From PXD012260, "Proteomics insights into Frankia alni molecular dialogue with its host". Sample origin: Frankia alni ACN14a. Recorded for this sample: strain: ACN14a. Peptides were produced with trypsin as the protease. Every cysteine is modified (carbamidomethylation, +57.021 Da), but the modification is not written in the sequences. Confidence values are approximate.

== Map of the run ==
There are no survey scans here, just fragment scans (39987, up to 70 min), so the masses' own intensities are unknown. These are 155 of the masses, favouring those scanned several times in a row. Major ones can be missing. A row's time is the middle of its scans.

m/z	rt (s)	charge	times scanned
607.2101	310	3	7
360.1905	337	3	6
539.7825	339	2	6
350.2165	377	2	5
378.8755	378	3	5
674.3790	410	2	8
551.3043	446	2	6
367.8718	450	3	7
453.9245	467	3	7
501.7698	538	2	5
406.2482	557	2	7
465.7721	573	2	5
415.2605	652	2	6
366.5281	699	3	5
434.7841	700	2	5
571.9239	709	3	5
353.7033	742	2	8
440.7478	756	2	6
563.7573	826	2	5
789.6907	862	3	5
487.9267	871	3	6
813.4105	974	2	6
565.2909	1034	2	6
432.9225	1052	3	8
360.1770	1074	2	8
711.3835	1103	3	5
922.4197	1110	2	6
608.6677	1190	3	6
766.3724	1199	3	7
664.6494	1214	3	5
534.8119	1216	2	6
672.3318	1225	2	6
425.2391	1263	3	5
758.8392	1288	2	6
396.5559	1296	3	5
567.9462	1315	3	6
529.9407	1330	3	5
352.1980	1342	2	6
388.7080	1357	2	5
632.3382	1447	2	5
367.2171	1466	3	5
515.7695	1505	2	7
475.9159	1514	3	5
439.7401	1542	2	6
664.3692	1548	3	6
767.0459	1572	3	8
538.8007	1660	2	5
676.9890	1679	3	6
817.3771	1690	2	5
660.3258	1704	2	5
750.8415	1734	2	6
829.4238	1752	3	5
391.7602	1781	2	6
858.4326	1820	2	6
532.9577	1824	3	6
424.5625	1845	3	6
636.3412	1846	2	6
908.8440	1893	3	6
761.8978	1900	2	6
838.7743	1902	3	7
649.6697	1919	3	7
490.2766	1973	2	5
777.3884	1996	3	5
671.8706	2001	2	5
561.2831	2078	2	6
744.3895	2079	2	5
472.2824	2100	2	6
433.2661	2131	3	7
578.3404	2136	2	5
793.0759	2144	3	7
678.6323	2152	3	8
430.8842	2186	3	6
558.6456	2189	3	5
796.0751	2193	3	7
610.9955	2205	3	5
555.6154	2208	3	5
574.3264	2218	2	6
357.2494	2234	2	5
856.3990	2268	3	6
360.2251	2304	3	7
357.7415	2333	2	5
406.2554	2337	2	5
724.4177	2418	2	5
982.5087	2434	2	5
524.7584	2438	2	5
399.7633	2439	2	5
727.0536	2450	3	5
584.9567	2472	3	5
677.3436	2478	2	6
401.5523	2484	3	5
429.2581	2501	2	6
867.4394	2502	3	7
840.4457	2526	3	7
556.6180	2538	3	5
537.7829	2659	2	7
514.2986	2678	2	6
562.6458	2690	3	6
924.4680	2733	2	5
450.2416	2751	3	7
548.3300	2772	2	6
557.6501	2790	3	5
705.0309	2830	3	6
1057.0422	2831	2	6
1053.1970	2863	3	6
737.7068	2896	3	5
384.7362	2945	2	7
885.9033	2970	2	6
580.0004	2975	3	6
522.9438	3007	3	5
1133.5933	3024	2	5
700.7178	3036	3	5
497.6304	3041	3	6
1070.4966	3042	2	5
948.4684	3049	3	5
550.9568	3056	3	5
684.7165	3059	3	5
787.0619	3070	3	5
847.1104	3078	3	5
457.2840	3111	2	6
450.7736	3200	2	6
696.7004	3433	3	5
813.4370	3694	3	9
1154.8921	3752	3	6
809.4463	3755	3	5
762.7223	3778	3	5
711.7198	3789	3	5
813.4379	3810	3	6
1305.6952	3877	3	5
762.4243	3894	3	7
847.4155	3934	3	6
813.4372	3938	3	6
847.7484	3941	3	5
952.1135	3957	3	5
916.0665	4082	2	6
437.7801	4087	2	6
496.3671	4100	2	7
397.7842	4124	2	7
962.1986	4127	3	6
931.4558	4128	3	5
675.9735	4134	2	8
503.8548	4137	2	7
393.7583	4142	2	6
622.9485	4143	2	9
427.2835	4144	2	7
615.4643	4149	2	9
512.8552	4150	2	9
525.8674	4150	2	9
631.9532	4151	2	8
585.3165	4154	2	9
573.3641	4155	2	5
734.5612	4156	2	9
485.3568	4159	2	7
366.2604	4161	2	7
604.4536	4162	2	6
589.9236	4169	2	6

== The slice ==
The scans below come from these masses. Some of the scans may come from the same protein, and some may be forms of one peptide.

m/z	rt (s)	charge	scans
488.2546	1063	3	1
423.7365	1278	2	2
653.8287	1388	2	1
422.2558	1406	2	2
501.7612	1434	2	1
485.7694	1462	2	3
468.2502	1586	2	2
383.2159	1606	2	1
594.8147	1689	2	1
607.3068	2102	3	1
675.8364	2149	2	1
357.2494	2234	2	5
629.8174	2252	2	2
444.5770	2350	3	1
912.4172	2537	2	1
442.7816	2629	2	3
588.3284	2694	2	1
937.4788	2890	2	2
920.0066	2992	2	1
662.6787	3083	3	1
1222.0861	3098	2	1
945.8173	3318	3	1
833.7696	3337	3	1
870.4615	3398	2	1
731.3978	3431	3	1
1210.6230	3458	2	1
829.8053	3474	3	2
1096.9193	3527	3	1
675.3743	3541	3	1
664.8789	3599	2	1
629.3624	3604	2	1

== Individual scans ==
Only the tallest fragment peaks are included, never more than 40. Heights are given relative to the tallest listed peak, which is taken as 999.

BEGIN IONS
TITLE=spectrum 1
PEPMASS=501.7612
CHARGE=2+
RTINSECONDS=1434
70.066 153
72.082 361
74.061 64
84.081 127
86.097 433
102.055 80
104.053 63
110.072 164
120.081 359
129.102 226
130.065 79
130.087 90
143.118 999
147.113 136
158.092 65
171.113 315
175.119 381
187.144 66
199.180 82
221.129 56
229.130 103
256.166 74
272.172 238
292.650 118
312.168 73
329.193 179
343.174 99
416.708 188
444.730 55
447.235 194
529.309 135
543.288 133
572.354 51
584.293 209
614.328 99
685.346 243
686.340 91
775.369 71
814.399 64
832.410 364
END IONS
Leading candidate: AVFTHGGWK
Posterior probability: 0.99
Protein: Low molecular weight antigen MTB12-like C-terminal domain-containing protein (FRAAL1327, Q0RR36)
Labelled peaks: 72.082: imm(V); 74.061: imm(T); 84.081: imm(K-NH3); 110.072: imm(H); 120.081: imm(F); 129.102: y1-H2O; 130.087: y1-NH3; 143.118: a2; 147.113: y1; 171.113: b2; 292.650: y5 2+; 343.174: y6 2+; 416.708: y7 2+; 447.235: y4; 584.293: y5; 685.346: y6; 814.399: y7-H2O; 832.410: y7
Probably mixed in: RTVADAAGTESLPGR/3 at m/z 500.93, with 175.119: y1; 329.193: y3; 529.309: y5; 543.288: b5; 614.328: b6

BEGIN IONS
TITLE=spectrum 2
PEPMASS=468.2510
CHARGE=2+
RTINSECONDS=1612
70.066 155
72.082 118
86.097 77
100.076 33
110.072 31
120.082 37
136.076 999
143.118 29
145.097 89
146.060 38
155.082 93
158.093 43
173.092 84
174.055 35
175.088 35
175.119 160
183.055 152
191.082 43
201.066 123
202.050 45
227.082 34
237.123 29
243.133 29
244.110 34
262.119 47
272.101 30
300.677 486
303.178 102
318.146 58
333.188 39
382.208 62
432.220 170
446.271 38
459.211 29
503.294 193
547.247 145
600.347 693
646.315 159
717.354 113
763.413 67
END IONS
Leading candidate: ATYPGLSAR
Posterior probability: 0.99
Protein: Low molecular weight antigen MTB12-like C-terminal domain-containing protein (FRAAL1327, Q0RR36)
Labelled peaks: 70.066: imm(P); 86.097: imm(L/I); 136.076: imm(Y); 145.097: a2; 155.082: b2-H2O; 158.093: y1-NH3; 173.092: b2; 175.119: y1; 300.677: y6 2+; 318.146: b3-H2O; 333.188: y3; 382.208: y7 2+; 446.271: y4; 503.294: y5; 600.347: y6; 763.413: y7

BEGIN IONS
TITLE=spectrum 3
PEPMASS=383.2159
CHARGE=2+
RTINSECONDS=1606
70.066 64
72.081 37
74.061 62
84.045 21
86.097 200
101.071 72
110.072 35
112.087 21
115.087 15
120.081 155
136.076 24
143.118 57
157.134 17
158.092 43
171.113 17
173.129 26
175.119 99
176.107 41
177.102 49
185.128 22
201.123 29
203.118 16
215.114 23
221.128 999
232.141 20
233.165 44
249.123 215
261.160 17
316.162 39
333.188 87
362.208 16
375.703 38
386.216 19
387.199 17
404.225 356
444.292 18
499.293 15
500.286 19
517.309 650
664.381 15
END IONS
Leading candidate: TFLATGR
Posterior probability: 0.99
Protein: Leucine-binding protein domain-containing protein (FRAAL3824, Q0RJ46)
Labelled peaks: 74.061: a1; 86.097: imm(L/I); 112.087: imm(R-NH3); 120.081: imm(F); 157.134: int. LA-CO; 158.092: y1-NH3; 175.119: y1; 185.128: int. LA; 215.114: y2-NH3; 221.128: a2; 232.141: y2; 233.165: int. FL-CO; 249.123: b2; 261.160: int. FL; 316.162: y3-NH3; 333.188: y3; 362.208: b3; 386.216: y4-H2O; 387.199: y4-NH3; 404.225: y4; 500.286: y5-NH3; 517.309: y5; 664.381: y6

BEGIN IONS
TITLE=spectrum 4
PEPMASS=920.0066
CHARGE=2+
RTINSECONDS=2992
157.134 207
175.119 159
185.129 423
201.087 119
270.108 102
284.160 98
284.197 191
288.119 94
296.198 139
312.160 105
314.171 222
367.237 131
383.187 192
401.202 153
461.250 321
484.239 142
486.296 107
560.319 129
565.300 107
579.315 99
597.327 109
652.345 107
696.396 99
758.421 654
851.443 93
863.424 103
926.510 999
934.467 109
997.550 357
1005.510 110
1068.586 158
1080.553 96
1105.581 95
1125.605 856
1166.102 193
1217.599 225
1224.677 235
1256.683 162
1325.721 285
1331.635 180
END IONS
Leading candidate: IAESLTVGAAPAPTVWQK
Posterior probability: 0.99
Protein: Low molecular weight antigen MTB12-like C-terminal domain-containing protein (FRAAL1327, Q0RR36)
Labelled peaks: 157.134: a2; 185.129: b2; 201.087: int. AE; 270.108: int. AES-H2O; 288.119: int. AES; 314.171: b3; 401.202: b4; 461.250: y3; 560.319: y4; 597.327: b6-H2O; 652.345: int. PAPTVW; 696.396: b7-H2O; 758.421: y6; 926.510: y8; 997.550: y9; 1068.586: y10; 1125.605: y11; 1224.677: y12; 1325.721: y13

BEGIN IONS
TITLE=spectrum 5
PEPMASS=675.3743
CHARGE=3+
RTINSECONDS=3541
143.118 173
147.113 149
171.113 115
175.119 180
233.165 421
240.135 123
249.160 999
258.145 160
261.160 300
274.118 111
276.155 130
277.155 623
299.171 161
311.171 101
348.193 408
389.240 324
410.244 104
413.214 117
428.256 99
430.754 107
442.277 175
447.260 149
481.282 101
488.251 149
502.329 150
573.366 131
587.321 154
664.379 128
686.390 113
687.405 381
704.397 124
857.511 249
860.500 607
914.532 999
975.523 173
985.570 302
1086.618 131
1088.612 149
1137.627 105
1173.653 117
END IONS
Leading candidate: YLAVVSAFSTAGGINAILEK
Posterior probability: 0.99
Protein: Leucine-binding protein domain-containing protein (FRAAL3824, Q0RJ46)
Labelled peaks: 143.118: int. AV-CO; 147.113: y1; 171.113: int. AV; 249.160: a2; 258.145: y2-H2O; 276.155: y2; 277.155: b2; 299.171: int. INA; 348.193: b3; 389.240: y3; 447.260: b4; 502.329: y4; 573.366: y5; 686.390: b7-H2O; 687.405: y6; 704.397: b7; 857.511: y8; 914.532: y9; 985.570: y10; 1086.618: y11; 1173.653: y12

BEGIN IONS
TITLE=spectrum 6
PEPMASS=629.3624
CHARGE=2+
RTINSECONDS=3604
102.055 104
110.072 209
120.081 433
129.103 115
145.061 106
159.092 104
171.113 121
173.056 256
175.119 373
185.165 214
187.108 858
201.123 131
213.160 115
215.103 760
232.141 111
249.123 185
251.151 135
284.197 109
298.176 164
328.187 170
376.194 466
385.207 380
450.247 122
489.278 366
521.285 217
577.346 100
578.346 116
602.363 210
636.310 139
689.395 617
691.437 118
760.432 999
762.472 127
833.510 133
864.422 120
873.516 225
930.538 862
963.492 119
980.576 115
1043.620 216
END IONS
Leading candidate: DVLGLASLLGSGR
Posterior probability: 0.99
Protein: Low molecular weight antigen MTB12-like C-terminal domain-containing protein (FRAAL1327, Q0RR36)
Labelled peaks: 145.061: int. GS; 171.113: int. LG; 175.119: y1; 185.165: int. VL-CO; 187.108: a2; 201.123: int. SL; 213.160: int. VL; 215.103: b2; 232.141: y2; 284.197: int. LGL; 328.187: b3; 376.194: y4; 385.207: b4; 489.278: y5; 602.363: y6; 689.395: y7; 760.432: y8; 873.516: y9; 930.538: y10; 1043.620: y11
Probably mixed in: DGAEWIHLVDLDAAFGR/3 at m/z 628.98, with 173.056: b2; 450.247: y4; 521.285: y5; 636.310: y6; 864.422: y8; 963.492: y9

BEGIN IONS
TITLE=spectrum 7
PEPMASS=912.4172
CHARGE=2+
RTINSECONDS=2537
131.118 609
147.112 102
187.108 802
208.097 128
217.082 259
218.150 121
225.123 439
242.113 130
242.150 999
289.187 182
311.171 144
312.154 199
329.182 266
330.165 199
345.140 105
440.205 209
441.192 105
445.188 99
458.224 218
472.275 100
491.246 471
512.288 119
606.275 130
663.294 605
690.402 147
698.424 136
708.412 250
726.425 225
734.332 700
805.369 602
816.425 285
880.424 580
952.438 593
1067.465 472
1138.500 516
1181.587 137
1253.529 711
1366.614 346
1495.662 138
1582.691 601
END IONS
Leading candidate: LQSELDADFAAGDSDAAK
Posterior probability: 0.99
Protein: Leucine-binding protein domain-containing protein (FRAAL3824, Q0RJ46)
Labelled peaks: 147.112: y1; 217.082: int. SE; 218.150: y2; 225.123: b2-NH3; 242.150: b2; 289.187: y3; 311.171: b3-H2O; 312.154: b3-NH3; 329.182: b3; 330.165: int. SEL; 345.140: int. QSE; 458.224: b4; 491.246: y5; 606.275: y6; 663.294: y7; 734.332: y8; 805.369: y9; 952.438: y10; 1067.465: y11; 1138.500: y12; 1253.529: y13; 1366.614: y14; 1495.662: y15; 1582.691: y16

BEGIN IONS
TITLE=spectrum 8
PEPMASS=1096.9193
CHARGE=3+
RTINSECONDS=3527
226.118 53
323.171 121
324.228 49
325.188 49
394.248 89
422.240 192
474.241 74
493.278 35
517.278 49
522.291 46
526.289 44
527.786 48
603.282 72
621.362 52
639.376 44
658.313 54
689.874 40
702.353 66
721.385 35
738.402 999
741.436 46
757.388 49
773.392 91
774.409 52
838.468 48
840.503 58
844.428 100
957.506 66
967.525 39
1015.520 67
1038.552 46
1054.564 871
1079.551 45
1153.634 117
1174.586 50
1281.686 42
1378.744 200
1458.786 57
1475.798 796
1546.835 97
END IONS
Leading candidate: VSEPLIGAAFAVGLNSSQAPPQVPLAAVENGQR isolated at M+1
Posterior probability: 0.95
Protein: Low molecular weight antigen MTB12-like C-terminal domain-containing protein (FRAAL1327, Q0RR36)
Labelled peaks: 226.118: int. PQ; 323.171: int. PPQ; 324.228: int. PLI; 325.188: int. PQV; 422.240: int. PPQV; 474.241: y4; 526.289: b5; 527.786: y10 2+; 603.282: y5; 621.362: b6-H2O; 639.376: b6; 689.874: y13 2+; 702.353: y6; 738.402: y14 2+; 773.392: y7; 838.468: b9; 844.428: y8; 957.506: y9; 967.525: b10-H2O; 1038.552: y20 2+; 1054.564: y10; 1153.634: y11; 1281.686: y12; 1378.744: y13; 1475.798: y14; 1546.835: y15

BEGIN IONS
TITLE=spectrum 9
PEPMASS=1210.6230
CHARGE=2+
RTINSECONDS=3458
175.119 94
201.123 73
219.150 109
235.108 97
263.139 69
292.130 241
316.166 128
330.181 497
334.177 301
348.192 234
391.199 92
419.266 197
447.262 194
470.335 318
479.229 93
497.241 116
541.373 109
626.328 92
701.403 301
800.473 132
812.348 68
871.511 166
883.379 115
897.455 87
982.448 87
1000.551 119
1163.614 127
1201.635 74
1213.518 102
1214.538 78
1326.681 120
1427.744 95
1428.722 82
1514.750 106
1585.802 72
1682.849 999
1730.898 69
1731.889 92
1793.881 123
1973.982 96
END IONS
Leading candidate: ISFVYQPASTYYEAVCAPLLK
Posterior probability: 0.90
Protein: Leucine-binding protein domain-containing protein (FRAAL3824, Q0RJ46)
Labelled peaks: 201.123: b2; 235.108: int. SF; 263.139: int. VY; 292.130: int. YQ; 316.166: int. SFV-H2O; 330.181: b3-H2O; 334.177: int. SFV; 348.192: b3; 391.199: int. VYQ; 419.266: a4; 447.262: b4; 470.335: y4; 497.241: int. SFVY; 541.373: y5; 701.403: y6; 800.473: y7; 871.511: y8; 1000.551: y9; 1163.614: y10; 1326.681: y11; 1514.750: y13; 1585.802: y14; 1682.849: y15; 1793.881: y16-NH3; 1973.982: y17

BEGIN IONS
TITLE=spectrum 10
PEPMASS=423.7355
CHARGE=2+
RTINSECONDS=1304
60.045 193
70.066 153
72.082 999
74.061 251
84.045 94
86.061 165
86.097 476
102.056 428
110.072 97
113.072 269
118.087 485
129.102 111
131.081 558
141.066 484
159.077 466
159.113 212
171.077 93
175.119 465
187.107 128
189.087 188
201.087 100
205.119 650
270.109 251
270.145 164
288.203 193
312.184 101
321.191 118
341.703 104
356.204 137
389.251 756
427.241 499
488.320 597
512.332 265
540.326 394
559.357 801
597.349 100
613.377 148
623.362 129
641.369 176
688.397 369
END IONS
Leading candidate: GTEAVTLR
Posterior probability: 0.90
Protein: Low molecular weight antigen MTB12-like C-terminal domain-containing protein (FRAAL1327, Q0RR36)
Labelled peaks: 72.082: imm(V); 74.061: imm(T); 84.045: imm(E-H2O); 86.097: imm(L/I); 102.056: imm(E); 131.081: a2; 141.066: b2-H2O; 159.077: b2; 175.119: y1; 201.087: int. EA; 270.109: b3-H2O; 288.203: y2; 389.251: y3; 488.320: y4; 559.357: y5; 688.397: y6
Probably mixed in: RAQALTSV/2 at m/z 423.25, with 118.087: y1; 205.119: y2; 356.204: b3; 427.241: b4; 540.326: b5; 641.369: b6

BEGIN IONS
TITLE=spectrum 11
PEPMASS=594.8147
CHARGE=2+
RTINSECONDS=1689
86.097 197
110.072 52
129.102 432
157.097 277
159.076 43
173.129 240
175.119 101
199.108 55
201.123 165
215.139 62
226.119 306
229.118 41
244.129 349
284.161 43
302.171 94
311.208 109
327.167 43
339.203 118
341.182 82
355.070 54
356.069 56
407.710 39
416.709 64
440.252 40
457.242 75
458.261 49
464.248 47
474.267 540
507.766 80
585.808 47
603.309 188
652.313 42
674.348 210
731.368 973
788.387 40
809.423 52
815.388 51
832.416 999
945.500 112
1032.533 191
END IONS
Leading candidate: GVSLTGAEPTTR
Posterior probability: 0.99
Protein: Low molecular weight antigen MTB12-like C-terminal domain-containing protein (FRAAL1327, Q0RR36)
Labelled peaks: 86.097: imm(L/I); 129.102: a2; 157.097: b2; 159.076: int. TG; 173.129: int. SL-CO; 175.119: y1; 199.108: int. PT; 201.123: int. SL; 215.139: int. LT; 226.119: b3-H2O; 244.129: b3; 284.161: int. SLT-H2O; 302.171: int. SLT; 339.203: b4-H2O; 407.710: y8-H2O 2+; 416.709: y8 2+; 440.252: b5-H2O; 457.242: y4-NH3; 458.261: b5; 464.248: y9-H2O 2+; 474.267: y4; 507.766: y10-H2O 2+; 585.808: parent-H2O 2+; 603.309: y5; 674.348: y6; 731.368: y7; 815.388: y8-NH3; 832.416: y8; 945.500: y9; 1032.533: y10

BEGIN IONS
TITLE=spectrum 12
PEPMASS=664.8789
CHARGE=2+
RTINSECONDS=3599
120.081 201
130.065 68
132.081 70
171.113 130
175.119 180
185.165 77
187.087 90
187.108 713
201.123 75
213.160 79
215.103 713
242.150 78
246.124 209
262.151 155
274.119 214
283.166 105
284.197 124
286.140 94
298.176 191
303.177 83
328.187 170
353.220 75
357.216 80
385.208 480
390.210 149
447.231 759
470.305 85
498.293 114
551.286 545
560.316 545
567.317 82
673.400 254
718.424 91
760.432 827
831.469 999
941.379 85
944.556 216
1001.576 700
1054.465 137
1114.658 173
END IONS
Compared with scan 6, this peptide measures about 71.03 Da heavier. Recurring here: that scan's b2, b3 and b4. Moved by the same mass: scan 6's y2 to 303.177 (y3 here), y4 to 447.231 (y5 here), y5 to 560.316 (y6 here), y6 to 673.400 (y7 here), y7 to 760.432 (y8 here).
Leading candidate: DVLGLASLLGSGRA
Posterior probability: 0.99
Protein: Low molecular weight antigen MTB12-like C-terminal domain-containing protein (FRAAL1327, Q0RR36)
Labelled peaks: 171.113: int. LG; 185.165: int. VL-CO; 187.108: a2; 201.123: int. SL; 213.160: int. VL; 215.103: b2; 242.150: int. GLA; 284.197: int. LGL; 303.177: y3; 328.187: b3; 357.216: a4; 385.208: b4; 390.210: y4; 447.231: y5; 498.293: b5; 560.316: y6; 673.400: y7; 760.432: y8; 831.469: y9; 944.556: y10; 1001.576: y11; 1114.658: y12

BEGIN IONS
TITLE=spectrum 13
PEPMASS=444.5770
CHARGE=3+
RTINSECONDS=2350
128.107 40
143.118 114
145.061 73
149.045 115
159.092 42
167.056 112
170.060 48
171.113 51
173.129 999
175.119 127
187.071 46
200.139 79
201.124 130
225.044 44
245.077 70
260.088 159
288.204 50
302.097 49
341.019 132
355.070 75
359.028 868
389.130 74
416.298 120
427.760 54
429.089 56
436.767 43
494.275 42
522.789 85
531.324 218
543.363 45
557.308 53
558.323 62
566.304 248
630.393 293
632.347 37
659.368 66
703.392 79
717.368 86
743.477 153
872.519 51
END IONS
Leading candidate: SLSGDELVDKLR
Posterior probability: 0.99
Protein: Large ribosomal subunit protein uL29 (rpmC, Q0RRR3)
Labelled peaks: 145.061: int. SG; 173.129: a2; 175.119: y1; 200.139: y3-NH3 2+; 201.124: b2; 245.077: int. DE; 260.088: int. SGD; 288.204: y2; 302.097: int. GDE; 389.130: int. SGDE; 416.298: y3; 427.760: y7-H2O 2+; 436.767: y7 2+; 494.275: y8 2+; 522.789: y9 2+; 531.324: y4; 566.304: y10 2+; 630.393: y5; 743.477: y6; 872.519: y7

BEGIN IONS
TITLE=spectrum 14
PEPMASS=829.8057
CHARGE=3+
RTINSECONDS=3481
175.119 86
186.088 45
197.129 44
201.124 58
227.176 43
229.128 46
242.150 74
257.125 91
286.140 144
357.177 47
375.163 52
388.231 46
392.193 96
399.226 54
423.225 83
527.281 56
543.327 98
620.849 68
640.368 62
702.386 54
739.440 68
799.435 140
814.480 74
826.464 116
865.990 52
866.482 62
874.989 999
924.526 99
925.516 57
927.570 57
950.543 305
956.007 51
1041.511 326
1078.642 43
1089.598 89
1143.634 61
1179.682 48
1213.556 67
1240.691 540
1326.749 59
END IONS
Leading candidate: GLDLQLVPPLDFTKPNPVPGLTR
Posterior probability: 0.99
Protein: Leucine-binding protein domain-containing protein (FRAAL3824, Q0RJ46)
Labelled peaks: 175.119: y1; 197.129: int. VP; 242.150: int. LQ; 286.140: b3; 357.177: int. DLQ; 399.226: b4; 423.225: int. PPLD; 527.281: b5; 543.327: y5; 640.368: b6; 702.386: int. PLDFTK; 739.440: b7; 826.464: y15 2+; 865.990: b16-H2O 2+; 866.482: b16-NH3 2+; 874.989: b16 2+; 924.526: y17 2+; 950.543: y9; 1078.642: y10; 1143.634: b11-H2O; 1179.682: y11; 1326.749: y12

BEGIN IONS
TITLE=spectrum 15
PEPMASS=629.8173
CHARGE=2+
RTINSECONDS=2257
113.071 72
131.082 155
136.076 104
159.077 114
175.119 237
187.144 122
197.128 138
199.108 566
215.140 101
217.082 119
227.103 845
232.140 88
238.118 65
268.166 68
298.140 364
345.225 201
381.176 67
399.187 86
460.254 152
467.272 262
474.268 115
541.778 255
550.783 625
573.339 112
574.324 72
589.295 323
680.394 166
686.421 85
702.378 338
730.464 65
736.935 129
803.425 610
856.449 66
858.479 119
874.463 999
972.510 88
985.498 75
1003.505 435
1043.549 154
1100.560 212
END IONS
Leading candidate: GTPEATLEDVAR
Posterior probability: 0.99
Protein: Low molecular weight antigen MTB12-like C-terminal domain-containing protein (FRAAL1327, Q0RR36)
Labelled peaks: 131.082: a2; 159.077: b2; 175.119: y1; 187.144: int. TL-CO; 197.128: int. TL-H2O; 199.108: int. TP; 215.140: int. TL; 227.103: int. PE; 238.118: b3-H2O; 298.140: int. PEA; 345.225: y3; 399.187: int. TPEA; 460.254: y4; 541.778: y10-H2O 2+; 550.783: y10 2+; 589.295: y5; 702.378: y6; 803.425: y7; 856.449: y8-H2O; 874.463: y8; 985.498: y9-H2O; 1003.505: y9; 1100.560: y10

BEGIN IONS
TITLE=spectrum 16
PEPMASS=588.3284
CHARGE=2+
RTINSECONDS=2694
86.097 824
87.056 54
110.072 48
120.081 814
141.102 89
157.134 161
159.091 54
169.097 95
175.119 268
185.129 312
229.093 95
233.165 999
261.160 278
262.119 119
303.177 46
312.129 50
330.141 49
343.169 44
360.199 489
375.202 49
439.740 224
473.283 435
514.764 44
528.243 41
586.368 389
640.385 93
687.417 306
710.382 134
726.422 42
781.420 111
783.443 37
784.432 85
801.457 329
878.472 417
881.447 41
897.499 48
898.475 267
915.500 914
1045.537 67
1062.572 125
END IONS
Leading candidate: LFNNTLLGQR
Posterior probability: 0.99
Protein: Leucine-binding protein domain-containing protein (FRAAL3824, Q0RJ46)
Labelled peaks: 86.097: imm(L/I); 87.056: imm(N); 120.081: imm(F); 175.119: y1; 229.093: int. NN; 233.165: a2; 261.160: b2; 262.119: int. FN; 303.177: y2; 312.129: int. NNT-H2O; 330.141: int. NNT; 343.169: y3-NH3; 360.199: y3; 375.202: b3; 473.283: y4; 586.368: y5; 687.417: y6; 783.443: y7-H2O; 784.432: y7-NH3; 801.457: y7; 897.499: y8-H2O; 898.475: y8-NH3; 915.500: y8; 1045.537: y9-NH3; 1062.572: y9

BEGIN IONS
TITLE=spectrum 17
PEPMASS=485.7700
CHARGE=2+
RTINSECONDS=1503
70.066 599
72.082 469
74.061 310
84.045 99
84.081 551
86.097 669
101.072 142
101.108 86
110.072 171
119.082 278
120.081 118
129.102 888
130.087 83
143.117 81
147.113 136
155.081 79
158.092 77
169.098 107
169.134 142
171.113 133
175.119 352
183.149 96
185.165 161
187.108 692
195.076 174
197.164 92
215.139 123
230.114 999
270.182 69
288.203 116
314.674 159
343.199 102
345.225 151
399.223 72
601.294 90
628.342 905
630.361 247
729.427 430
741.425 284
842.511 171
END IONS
Leading candidate: TQLPADAVR
Posterior probability: 0.99
Protein: WD-repeat protein (FRAAL3617, Q0RJQ2)
Labelled peaks: 70.066: imm(P); 72.082: imm(V); 74.061: a1; 84.045: imm(Q-NH3); 86.097: imm(L/I); 101.072: imm(Q); 143.117: int. AV-CO; 158.092: y1-NH3; 169.098: int. PA; 171.113: int. AV; 175.119: y1; 230.114: b2; 314.674: y6 2+; 343.199: b3; 345.225: y3; 628.342: y6; 741.425: y7

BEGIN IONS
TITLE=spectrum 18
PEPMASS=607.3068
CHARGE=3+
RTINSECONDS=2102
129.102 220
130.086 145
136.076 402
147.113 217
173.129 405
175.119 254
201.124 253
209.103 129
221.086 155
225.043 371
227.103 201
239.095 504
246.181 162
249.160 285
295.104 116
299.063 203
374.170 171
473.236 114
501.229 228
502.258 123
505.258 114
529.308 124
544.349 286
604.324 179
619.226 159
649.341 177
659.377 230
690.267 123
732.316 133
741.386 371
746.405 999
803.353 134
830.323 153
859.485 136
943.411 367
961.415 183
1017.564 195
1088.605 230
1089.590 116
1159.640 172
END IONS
Leading candidate: LSYCHAAGTISDANLVK
Posterior probability: 0.99
Protein: Leucine-binding protein domain-containing protein (FRAAL3824, Q0RJ46)
Labelled peaks: 129.102: y1-H2O; 130.086: y1-NH3; 136.076: imm(Y); 147.113: y1; 173.129: a2; 201.124: b2; 209.103: int. HA; 246.181: y2; 544.349: y5; 659.377: y6; 732.316: b6; 746.405: y7; 803.353: b7; 859.485: y8; 943.411: b9-H2O; 961.415: b9; 1017.564: y10; 1088.605: y11; 1159.640: y12

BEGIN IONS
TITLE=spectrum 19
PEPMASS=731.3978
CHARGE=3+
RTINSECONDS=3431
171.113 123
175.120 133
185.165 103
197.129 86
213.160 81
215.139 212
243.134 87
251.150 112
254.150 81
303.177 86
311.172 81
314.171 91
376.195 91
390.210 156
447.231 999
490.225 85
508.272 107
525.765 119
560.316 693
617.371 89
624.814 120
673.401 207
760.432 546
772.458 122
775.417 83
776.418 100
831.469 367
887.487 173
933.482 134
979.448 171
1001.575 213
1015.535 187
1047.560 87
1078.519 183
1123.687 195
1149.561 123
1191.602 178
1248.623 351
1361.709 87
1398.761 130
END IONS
Compared with scan 12, the neutral mass is about 863.43 Da heavier. The peaks in common include scan 12's y3, y4, y5, y6, y7, y8, y9 and y11. Shifted by that mass: scan 12's b2 to 1078.519 (b9 here), b3 to 1191.602 (b10 here), b4 to 1248.623 (b11 here), b5 to 1361.709 (b12 here).
Leading candidate: VSEQTYRDVLGLASLLGSGRA
Posterior probability: 0.90
Protein: Low molecular weight antigen MTB12-like C-terminal domain-containing protein (FRAAL1327, Q0RR36)
Labelled peaks: 171.113: int. LG; 185.165: int. VL-CO; 213.160: int. VL; 303.177: y3; 390.210: y4; 447.231: y5; 490.225: b8 2+; 560.316: y6; 624.814: b11 2+; 673.401: y7; 760.432: y8; 831.469: y9; 979.448: b8; 1001.575: y11; 1078.519: b9; 1191.602: b10; 1248.623: b11; 1361.709: b12

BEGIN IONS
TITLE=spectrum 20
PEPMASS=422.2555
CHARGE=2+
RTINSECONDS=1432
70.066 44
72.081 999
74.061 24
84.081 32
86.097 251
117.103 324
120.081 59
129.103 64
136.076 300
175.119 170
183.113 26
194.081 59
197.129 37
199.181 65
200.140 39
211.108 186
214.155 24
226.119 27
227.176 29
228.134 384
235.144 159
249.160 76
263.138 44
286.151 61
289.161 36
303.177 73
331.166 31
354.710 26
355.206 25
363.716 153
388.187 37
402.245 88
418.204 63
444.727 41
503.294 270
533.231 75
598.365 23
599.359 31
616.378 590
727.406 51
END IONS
Leading candidate: VQLTVQR
Posterior probability: 0.99
Protein: Low molecular weight antigen MTB12-like C-terminal domain-containing protein (FRAAL1327, Q0RR36)
Labelled peaks: 72.081: imm(V); 74.061: imm(T); 86.097: imm(L/I); 175.119: y1; 200.140: a2; 211.108: b2-NH3; 228.134: b2; 286.151: y2-NH3; 303.177: y2; 363.716: y6-H2O 2+; 402.245: y3; 503.294: y4; 598.365: y5-H2O; 616.378: y5; 727.406: y6-NH3

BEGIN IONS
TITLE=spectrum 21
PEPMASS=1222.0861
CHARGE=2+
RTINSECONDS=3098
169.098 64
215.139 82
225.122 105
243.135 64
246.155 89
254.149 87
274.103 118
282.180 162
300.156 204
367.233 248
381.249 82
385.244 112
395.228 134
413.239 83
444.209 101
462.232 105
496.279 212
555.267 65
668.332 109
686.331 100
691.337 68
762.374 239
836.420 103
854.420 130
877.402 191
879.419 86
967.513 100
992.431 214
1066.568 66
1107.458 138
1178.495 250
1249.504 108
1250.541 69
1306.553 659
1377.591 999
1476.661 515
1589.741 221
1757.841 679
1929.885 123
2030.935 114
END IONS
Leading candidate: ELGITGDPALVAGAADDDATQSERA
Posterior probability: 0.99
Protein: Large ribosomal subunit protein uL29 (rpmC, Q0RRR3)
Labelled peaks: 169.098: int. PA; 215.139: a2; 225.122: b2-H2O; 243.135: b2; 246.155: y2; 274.103: int. TGD; 282.180: int. PAL; 300.156: b3; 381.249: int. PALV; 385.244: a4; 395.228: b4-H2O; 413.239: b4; 462.232: y4; 496.279: b5-H2O; 668.332: b7-H2O; 686.331: b7; 691.337: y6; 762.374: y7; 836.420: b9-H2O; 854.420: b9; 877.402: y8; 879.419: y18 2+; 967.513: b10; 992.431: y9; 1066.568: b11; 1107.458: y10; 1178.495: y11; 1306.553: y13; 1377.591: y14; 1476.661: y15; 1589.741: y16; 1757.841: y18; 1929.885: y20; 2030.935: y21

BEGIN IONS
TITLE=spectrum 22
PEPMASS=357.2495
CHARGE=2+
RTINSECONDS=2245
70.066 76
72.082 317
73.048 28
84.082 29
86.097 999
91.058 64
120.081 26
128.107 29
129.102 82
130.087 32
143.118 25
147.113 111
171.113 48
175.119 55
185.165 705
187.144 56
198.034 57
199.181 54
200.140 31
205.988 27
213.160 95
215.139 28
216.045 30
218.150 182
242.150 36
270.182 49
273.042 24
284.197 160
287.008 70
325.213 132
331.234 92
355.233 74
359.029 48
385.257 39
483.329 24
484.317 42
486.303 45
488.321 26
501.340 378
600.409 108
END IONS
Leading candidate: LVGLLAK
Posterior probability: 0.99
Protein: Low molecular weight antigen MTB12-like C-terminal domain-containing protein (FRAAL1327, Q0RR36)
Labelled peaks: 72.082: imm(V); 84.082: imm(K-NH3); 86.097: imm(L/I); 129.102: y1-H2O; 130.087: y1-NH3; 143.118: int. GL-CO; 147.113: y1; 171.113: int. GL; 185.165: a2; 200.140: y2-H2O; 213.160: b2; 218.150: y2; 270.182: b3; 284.197: int. GLL; 331.234: y3; 355.233: int. GLLA; 484.317: y5-NH3; 501.340: y5; 600.409: y6

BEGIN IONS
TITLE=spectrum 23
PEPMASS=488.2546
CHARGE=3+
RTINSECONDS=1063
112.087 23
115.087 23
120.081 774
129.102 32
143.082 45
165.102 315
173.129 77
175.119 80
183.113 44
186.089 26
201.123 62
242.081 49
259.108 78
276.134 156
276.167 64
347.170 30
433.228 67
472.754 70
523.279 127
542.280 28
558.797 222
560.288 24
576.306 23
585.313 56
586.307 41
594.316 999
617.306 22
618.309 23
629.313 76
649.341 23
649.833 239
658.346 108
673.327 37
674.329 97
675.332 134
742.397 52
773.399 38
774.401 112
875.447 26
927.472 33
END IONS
Leading candidate: FQAATGQLSNNRR
Posterior probability: 0.99
Protein: Large ribosomal subunit protein uL29 (rpmC, Q0RRR3)
Labelled peaks: 112.087: imm(R-NH3); 115.087: int. AA-CO; 120.081: imm(F); 143.082: int. AA; 173.129: int. LS-CO; 175.119: y1; 183.113: int. LS-H2O; 186.089: int. GQ; 201.123: int. LS; 259.108: b2-NH3; 276.134: b2; 347.170: b3; 472.754: y8 2+; 523.279: y9 2+; 542.280: y4-NH3; 558.797: y10 2+; 585.313: y11-H2O 2+; 594.316: y11 2+; 629.313: y5-NH3; 649.341: y12-H2O 2+; 649.833: y12-NH3 2+; 658.346: y12 2+; 742.397: y6-NH3; 927.472: y8-NH3

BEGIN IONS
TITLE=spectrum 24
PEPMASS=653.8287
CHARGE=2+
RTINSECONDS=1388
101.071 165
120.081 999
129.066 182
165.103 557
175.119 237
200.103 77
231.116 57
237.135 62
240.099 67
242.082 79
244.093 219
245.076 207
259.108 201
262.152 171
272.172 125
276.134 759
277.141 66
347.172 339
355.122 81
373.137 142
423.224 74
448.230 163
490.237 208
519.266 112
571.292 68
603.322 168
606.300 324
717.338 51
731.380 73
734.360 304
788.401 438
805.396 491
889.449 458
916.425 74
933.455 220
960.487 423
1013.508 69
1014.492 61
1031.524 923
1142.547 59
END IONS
Relative to scan 23, this peptide measures about 156.10 Da lighter. Shared peaks include that scan's b2, b3 and y1.
Leading candidate: FQAATGQLSNNR
Posterior probability: 0.99
Protein: Large ribosomal subunit protein uL29 (rpmC, Q0RRR3)
Labelled peaks: 101.071: imm(Q); 120.081: imm(F); 175.119: y1; 200.103: int. QA; 259.108: b2-NH3; 276.134: b2; 347.172: b3; 490.237: y4; 571.292: y11-H2O 2+; 603.322: y5; 731.380: y6; 788.401: y7; 889.449: y8; 960.487: y9; 1013.508: y10-H2O; 1014.492: y10-NH3; 1031.524: y10; 1142.547: y11-NH3

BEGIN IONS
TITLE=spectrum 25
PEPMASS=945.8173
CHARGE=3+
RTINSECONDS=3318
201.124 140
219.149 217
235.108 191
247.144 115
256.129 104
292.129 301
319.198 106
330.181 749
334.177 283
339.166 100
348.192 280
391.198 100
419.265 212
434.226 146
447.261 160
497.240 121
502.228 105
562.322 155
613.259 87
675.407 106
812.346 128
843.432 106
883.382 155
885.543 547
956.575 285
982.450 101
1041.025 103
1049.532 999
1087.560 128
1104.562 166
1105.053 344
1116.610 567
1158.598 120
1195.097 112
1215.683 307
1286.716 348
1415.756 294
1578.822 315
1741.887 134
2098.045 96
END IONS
Compared with scan 9, the neutral mass is about 415.20 Da heavier. Shared peaks include that scan's b2, b3 and b4. Shifted by that mass: that scan's y4 to 885.543 (y8 here), y5 to 956.575 (y9 here), y6 to 1116.610 (y10 here), y7 to 1215.683 (y11 here), y8 to 1286.716 (y12 here).
Leading candidate: ISFVYQPASTYYEAVCAPLLKDTAK
Posterior probability: 0.99
Protein: Leucine-binding protein domain-containing protein (FRAAL3824, Q0RJ46)
Labelled peaks: 201.124: b2; 219.149: int. FV-CO; 235.108: int. SF; 247.144: int. FV; 256.129: int. PAS; 292.129: int. YQ; 319.198: y3; 330.181: b3-H2O; 334.177: int. SFV; 348.192: b3; 391.198: int. VYQ; 419.265: a4; 434.226: y4; 447.261: b4; 497.240: int. SFVY; 562.322: y5; 675.407: y6; 885.543: y8; 956.575: y9; 1041.025: y19-NH3 2+; 1049.532: y19 2+; 1104.562: y20-H2O 2+; 1105.053: y20-NH3 2+; 1116.610: y10; 1195.097: y21 2+; 1215.683: y11; 1286.716: y12; 1415.756: y13; 1578.822: y14; 1741.887: y15; 2098.045: y19

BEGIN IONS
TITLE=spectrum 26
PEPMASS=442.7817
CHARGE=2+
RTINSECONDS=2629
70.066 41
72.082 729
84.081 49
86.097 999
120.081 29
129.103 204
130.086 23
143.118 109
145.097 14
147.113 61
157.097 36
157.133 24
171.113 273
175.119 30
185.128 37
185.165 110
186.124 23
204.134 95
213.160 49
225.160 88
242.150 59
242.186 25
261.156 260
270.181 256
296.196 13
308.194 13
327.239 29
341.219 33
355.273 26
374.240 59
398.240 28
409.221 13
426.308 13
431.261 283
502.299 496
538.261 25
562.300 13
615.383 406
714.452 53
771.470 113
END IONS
Leading candidate: LGVLAGLGGK
Posterior probability: 0.99
Protein: Leucine-binding protein domain-containing protein (FRAAL3824, Q0RJ46)
Labelled peaks: 72.082: imm(V); 84.081: imm(K-NH3); 86.097: imm(L/I); 129.103: y1-H2O; 130.086: y1-NH3; 143.118: a2; 147.113: y1; 157.097: int. GV; 157.133: int. LA-CO; 171.113: b2; 185.128: int. LA; 185.165: int. VL-CO; 186.124: y2-H2O; 204.134: y2; 213.160: int. VL; 242.150: int. LAG; 242.186: a3; 261.156: y3; 270.181: b3; 308.194: y7 2+; 341.219: int. GVLA; 374.240: y4; 431.261: y5; 502.299: y6; 615.383: y7; 714.452: y8; 771.470: y9

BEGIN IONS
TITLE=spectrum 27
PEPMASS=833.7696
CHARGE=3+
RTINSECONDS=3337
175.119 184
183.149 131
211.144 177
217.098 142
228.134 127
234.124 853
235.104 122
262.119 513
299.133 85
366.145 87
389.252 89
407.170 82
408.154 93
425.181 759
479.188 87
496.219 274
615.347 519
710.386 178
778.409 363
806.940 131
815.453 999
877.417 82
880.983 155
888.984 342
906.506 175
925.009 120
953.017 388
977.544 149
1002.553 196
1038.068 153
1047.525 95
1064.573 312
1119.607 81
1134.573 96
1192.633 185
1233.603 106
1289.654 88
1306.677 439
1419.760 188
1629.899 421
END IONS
Leading candidate: NFYAVGAFPLLNQSAKYPELTR
Posterior probability: 0.99
Protein: Leucine-binding protein domain-containing protein (FRAAL3824, Q0RJ46)
Labelled peaks: 175.119: y1; 183.149: int. PL-CO; 211.144: int. PL; 228.134: int. LN; 234.124: a2; 262.119: b2; 389.252: y3; 407.170: b3-H2O; 408.154: b3-NH3; 425.181: b3; 479.188: b4-NH3; 496.219: b4; 615.347: y5; 710.386: y12 2+; 778.409: y6; 806.940: y14-NH3 2+; 815.453: y14 2+; 888.984: y15 2+; 906.506: y7; 953.017: y17 2+; 977.544: y8; 1002.553: y18 2+; 1038.068: y19 2+; 1047.525: b19-NH3 2+; 1064.573: y9; 1119.607: y20 2+; 1192.633: y10; 1306.677: y11; 1419.760: y12; 1629.899: y14

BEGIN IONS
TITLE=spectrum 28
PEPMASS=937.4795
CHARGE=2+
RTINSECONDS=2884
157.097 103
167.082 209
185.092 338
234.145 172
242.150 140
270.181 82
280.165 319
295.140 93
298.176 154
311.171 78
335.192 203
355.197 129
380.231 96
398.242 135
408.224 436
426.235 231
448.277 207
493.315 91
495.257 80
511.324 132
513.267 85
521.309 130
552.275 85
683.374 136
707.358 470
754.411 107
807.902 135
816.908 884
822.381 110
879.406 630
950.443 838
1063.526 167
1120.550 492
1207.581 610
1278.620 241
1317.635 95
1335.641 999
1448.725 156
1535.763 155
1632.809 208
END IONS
Leading candidate: AGIPSIGASGIAGDGSDLTSK
Posterior probability: 0.99
Protein: Leucine-binding protein domain-containing protein (FRAAL3824, Q0RJ46)
Labelled peaks: 157.097: int. PS-CO; 167.082: int. PS-H2O; 185.092: int. PS; 234.145: y2; 242.150: b3; 280.165: int. IPS-H2O; 298.176: int. IPS; 335.192: y3; 355.197: int. GIPS; 398.242: a5; 408.224: b5-H2O; 426.235: b5; 448.277: y4; 513.267: int. PSIGAS; 521.309: b6-H2O; 707.358: y7; 754.411: b9; 807.902: y18-H2O 2+; 816.908: y18 2+; 822.381: y8; 879.406: y9; 950.443: y10; 1063.526: y11; 1120.550: y12; 1207.581: y13; 1278.620: y14; 1317.635: y15-H2O; 1335.641: y15; 1448.725: y16; 1535.763: y17; 1632.809: y18

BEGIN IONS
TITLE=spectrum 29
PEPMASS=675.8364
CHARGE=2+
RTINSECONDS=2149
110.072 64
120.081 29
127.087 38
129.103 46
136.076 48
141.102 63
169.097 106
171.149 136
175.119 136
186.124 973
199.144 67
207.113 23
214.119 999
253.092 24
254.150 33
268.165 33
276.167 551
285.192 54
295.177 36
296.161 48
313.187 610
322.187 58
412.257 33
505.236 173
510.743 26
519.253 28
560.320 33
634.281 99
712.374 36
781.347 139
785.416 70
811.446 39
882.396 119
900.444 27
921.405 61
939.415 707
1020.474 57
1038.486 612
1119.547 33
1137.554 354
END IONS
Leading candidate: NVVVGTFEGGDTR
Posterior probability: 0.99
Protein: Low molecular weight antigen MTB12-like C-terminal domain-containing protein (FRAAL1327, Q0RR36)
Labelled peaks: 120.081: imm(F); 171.149: int. VV-CO; 175.119: y1; 186.124: a2; 199.144: int. VV; 214.119: b2; 276.167: y2; 285.192: a3; 295.177: b3-H2O; 296.161: b3-NH3; 313.187: b3; 412.257: b4; 505.236: y5; 510.743: y10-H2O 2+; 634.281: y6; 781.347: y7; 882.396: y8; 921.405: y9-H2O; 939.415: y9; 1020.474: y10-H2O; 1038.486: y10; 1119.547: y11-H2O; 1137.554: y11

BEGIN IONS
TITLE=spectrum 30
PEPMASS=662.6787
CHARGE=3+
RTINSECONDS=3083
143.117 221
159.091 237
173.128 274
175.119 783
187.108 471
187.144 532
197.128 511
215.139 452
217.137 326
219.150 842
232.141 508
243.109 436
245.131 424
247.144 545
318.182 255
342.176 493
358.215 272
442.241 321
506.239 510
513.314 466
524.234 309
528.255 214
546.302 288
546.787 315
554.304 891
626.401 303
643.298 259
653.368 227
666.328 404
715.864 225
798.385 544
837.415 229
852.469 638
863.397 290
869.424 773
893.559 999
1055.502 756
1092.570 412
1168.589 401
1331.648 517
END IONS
Leading candidate: ITVNQVYLWAHDNASVR
Posterior probability: 0.99
Protein: Low molecular weight antigen MTB12-like C-terminal domain-containing protein (FRAAL1327, Q0RR36)
Labelled peaks: 159.091: imm(W); 175.119: y1; 187.144: a2; 197.128: b2-H2O; 215.139: b2; 342.176: int. VNQ; 528.255: y9 2+; 546.302: y5; 666.328: y11 2+; 715.864: y12 2+; 798.385: y7; 869.424: y8; 1055.502: y9; 1168.589: y10; 1331.648: y11

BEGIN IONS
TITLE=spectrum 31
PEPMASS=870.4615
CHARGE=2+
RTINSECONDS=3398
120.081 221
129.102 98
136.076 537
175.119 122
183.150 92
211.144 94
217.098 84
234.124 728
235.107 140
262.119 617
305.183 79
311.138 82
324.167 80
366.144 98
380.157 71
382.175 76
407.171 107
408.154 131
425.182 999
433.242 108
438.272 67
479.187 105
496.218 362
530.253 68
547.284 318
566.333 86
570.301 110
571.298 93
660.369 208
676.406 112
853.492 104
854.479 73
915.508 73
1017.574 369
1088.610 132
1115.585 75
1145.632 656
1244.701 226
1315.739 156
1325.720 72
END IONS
Compared with scan 27, the neutral mass is about 759.38 Da lighter. The peaks in common include that scan's b2, b3 and b4. Shifted by that mass: scan 27's y12 to 660.369 (y6 here).
Leading candidate: NFYAVGAFPLLNQSAK
Posterior probability: 0.99
Protein: Leucine-binding protein domain-containing protein (FRAAL3824, Q0RJ46)
Labelled peaks: 120.081: imm(F); 129.102: y1-H2O; 136.076: imm(Y); 183.150: int. PL-CO; 211.144: int. PL; 234.124: a2; 235.107: int. YA; 262.119: b2; 305.183: y3; 311.138: int. FY; 382.175: int. FYA; 407.171: b3-H2O; 408.154: b3-NH3; 425.182: b3; 433.242: y4; 438.272: int. PLLN; 496.218: b4; 530.253: y5-NH3; 547.284: y5; 566.333: int. PLLNQ; 660.369: y6; 1017.574: y9; 1088.610: y10; 1145.632: y11; 1244.701: y12; 1315.739: y13

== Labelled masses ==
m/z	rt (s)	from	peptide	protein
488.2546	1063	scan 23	FQAATGQLSNNRR	rpmC
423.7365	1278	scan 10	GTEAVTLR	Low molecular weight antigen MTB12-like C-terminal domain-containing protein (Q0RR36)
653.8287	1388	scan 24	FQAATGQLSNNR	rpmC
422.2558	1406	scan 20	VQLTVQR	Low molecular weight antigen MTB12-like C-terminal domain-containing protein (Q0RR36)
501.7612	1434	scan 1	AVFTHGGWK	Low molecular weight antigen MTB12-like C-terminal domain-containing protein (Q0RR36)
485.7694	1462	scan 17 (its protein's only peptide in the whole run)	TQLPADAVR	WD-repeat protein (Q0RJQ2) (rests on one peptide)
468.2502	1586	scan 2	ATYPGLSAR	Low molecular weight antigen MTB12-like C-terminal domain-containing protein (Q0RR36)
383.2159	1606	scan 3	TFLATGR	Leucine-binding protein domain-containing protein (Q0RJ46)
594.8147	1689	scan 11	GVSLTGAEPTTR	Low molecular weight antigen MTB12-like C-terminal domain-containing protein (Q0RR36)
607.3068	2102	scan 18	LSYCHAAGTISDANLVK	Leucine-binding protein domain-containing protein (Q0RJ46)
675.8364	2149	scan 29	NVVVGTFEGGDTR	Low molecular weight antigen MTB12-like C-terminal domain-containing protein (Q0RR36)
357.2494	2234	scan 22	LVGLLAK	Low molecular weight antigen MTB12-like C-terminal domain-containing protein (Q0RR36)
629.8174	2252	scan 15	GTPEATLEDVAR	Low molecular weight antigen MTB12-like C-terminal domain-containing protein (Q0RR36)
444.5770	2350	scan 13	SLSGDELVDKLR	rpmC
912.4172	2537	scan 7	LQSELDADFAAGDSDAAK	Leucine-binding protein domain-containing protein (Q0RJ46)
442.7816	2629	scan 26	LGVLAGLGGK	Leucine-binding protein domain-containing protein (Q0RJ46)
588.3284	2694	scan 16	LFNNTLLGQR	Leucine-binding protein domain-containing protein (Q0RJ46)
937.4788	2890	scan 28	AGIPSIGASGIAGDGSDLTSK	Leucine-binding protein domain-containing protein (Q0RJ46)
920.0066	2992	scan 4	IAESLTVGAAPAPTVWQK	Low molecular weight antigen MTB12-like C-terminal domain-containing protein (Q0RR36)
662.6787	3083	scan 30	ITVNQVYLWAHDNASVR	Low molecular weight antigen MTB12-like C-terminal domain-containing protein (Q0RR36)
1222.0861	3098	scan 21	ELGITGDPALVAGAADDDATQSERA	rpmC
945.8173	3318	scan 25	ISFVYQPASTYYEAVCAPLLKDTAK	Leucine-binding protein domain-containing protein (Q0RJ46)
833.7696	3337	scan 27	NFYAVGAFPLLNQSAKYPELTR	Leucine-binding protein domain-containing protein (Q0RJ46)
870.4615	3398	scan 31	NFYAVGAFPLLNQSAK	Leucine-binding protein domain-containing protein (Q0RJ46)
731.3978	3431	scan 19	VSEQTYRDVLGLASLLGSGRA	Low molecular weight antigen MTB12-like C-terminal domain-containing protein (Q0RR36)
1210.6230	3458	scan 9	ISFVYQPASTYYEAVCAPLLK	Leucine-binding protein domain-containing protein (Q0RJ46)
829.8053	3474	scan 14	GLDLQLVPPLDFTKPNPVPGLTR	Leucine-binding protein domain-containing protein (Q0RJ46)
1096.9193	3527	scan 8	VSEPLIGAAFAVGLNSSQAPPQVPLAAVENGQR isolated at M+1	Low molecular weight antigen MTB12-like C-terminal domain-containing protein (Q0RR36)
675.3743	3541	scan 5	YLAVVSAFSTAGGINAILEK	Leucine-binding protein domain-containing protein (Q0RJ46)
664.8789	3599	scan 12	DVLGLASLLGSGRA	Low molecular weight antigen MTB12-like C-terminal domain-containing protein (Q0RR36)
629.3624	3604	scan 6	DVLGLASLLGSGR	Low molecular weight antigen MTB12-like C-terminal domain-containing protein (Q0RR36)

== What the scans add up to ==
- Scans 1, 2, 4, 6, 8, 10, 11, 12, 15, 19, 20, 22, 29 and 30: 14 peptides of Low molecular weight antigen MTB12-like C-terminal domain-containing protein (FRAAL1327, Q0RR36). These scans cover residues 103-114, 118-149, 167-174, 219-276, 279-304 and 324-353 of its 353 residues.
- Scans 3, 5, 7, 9, 14, 16, 18, 25, 26, 27, 28 and 31: 12 peptides of Leucine-binding protein domain-containing protein (FRAAL3824, Q0RJ46). These scans cover residues 61-126, 143-152, 205-221, 228-267, 310-342 and 349-355 of its 368 residues.
- Scans 13, 21, 23 and 24: 4 peptides of Large ribosomal subunit protein uL29 (rpmC, Q0RRR3). These scans cover residues 12-23, 34-46 and 65-89 of its 89 residues.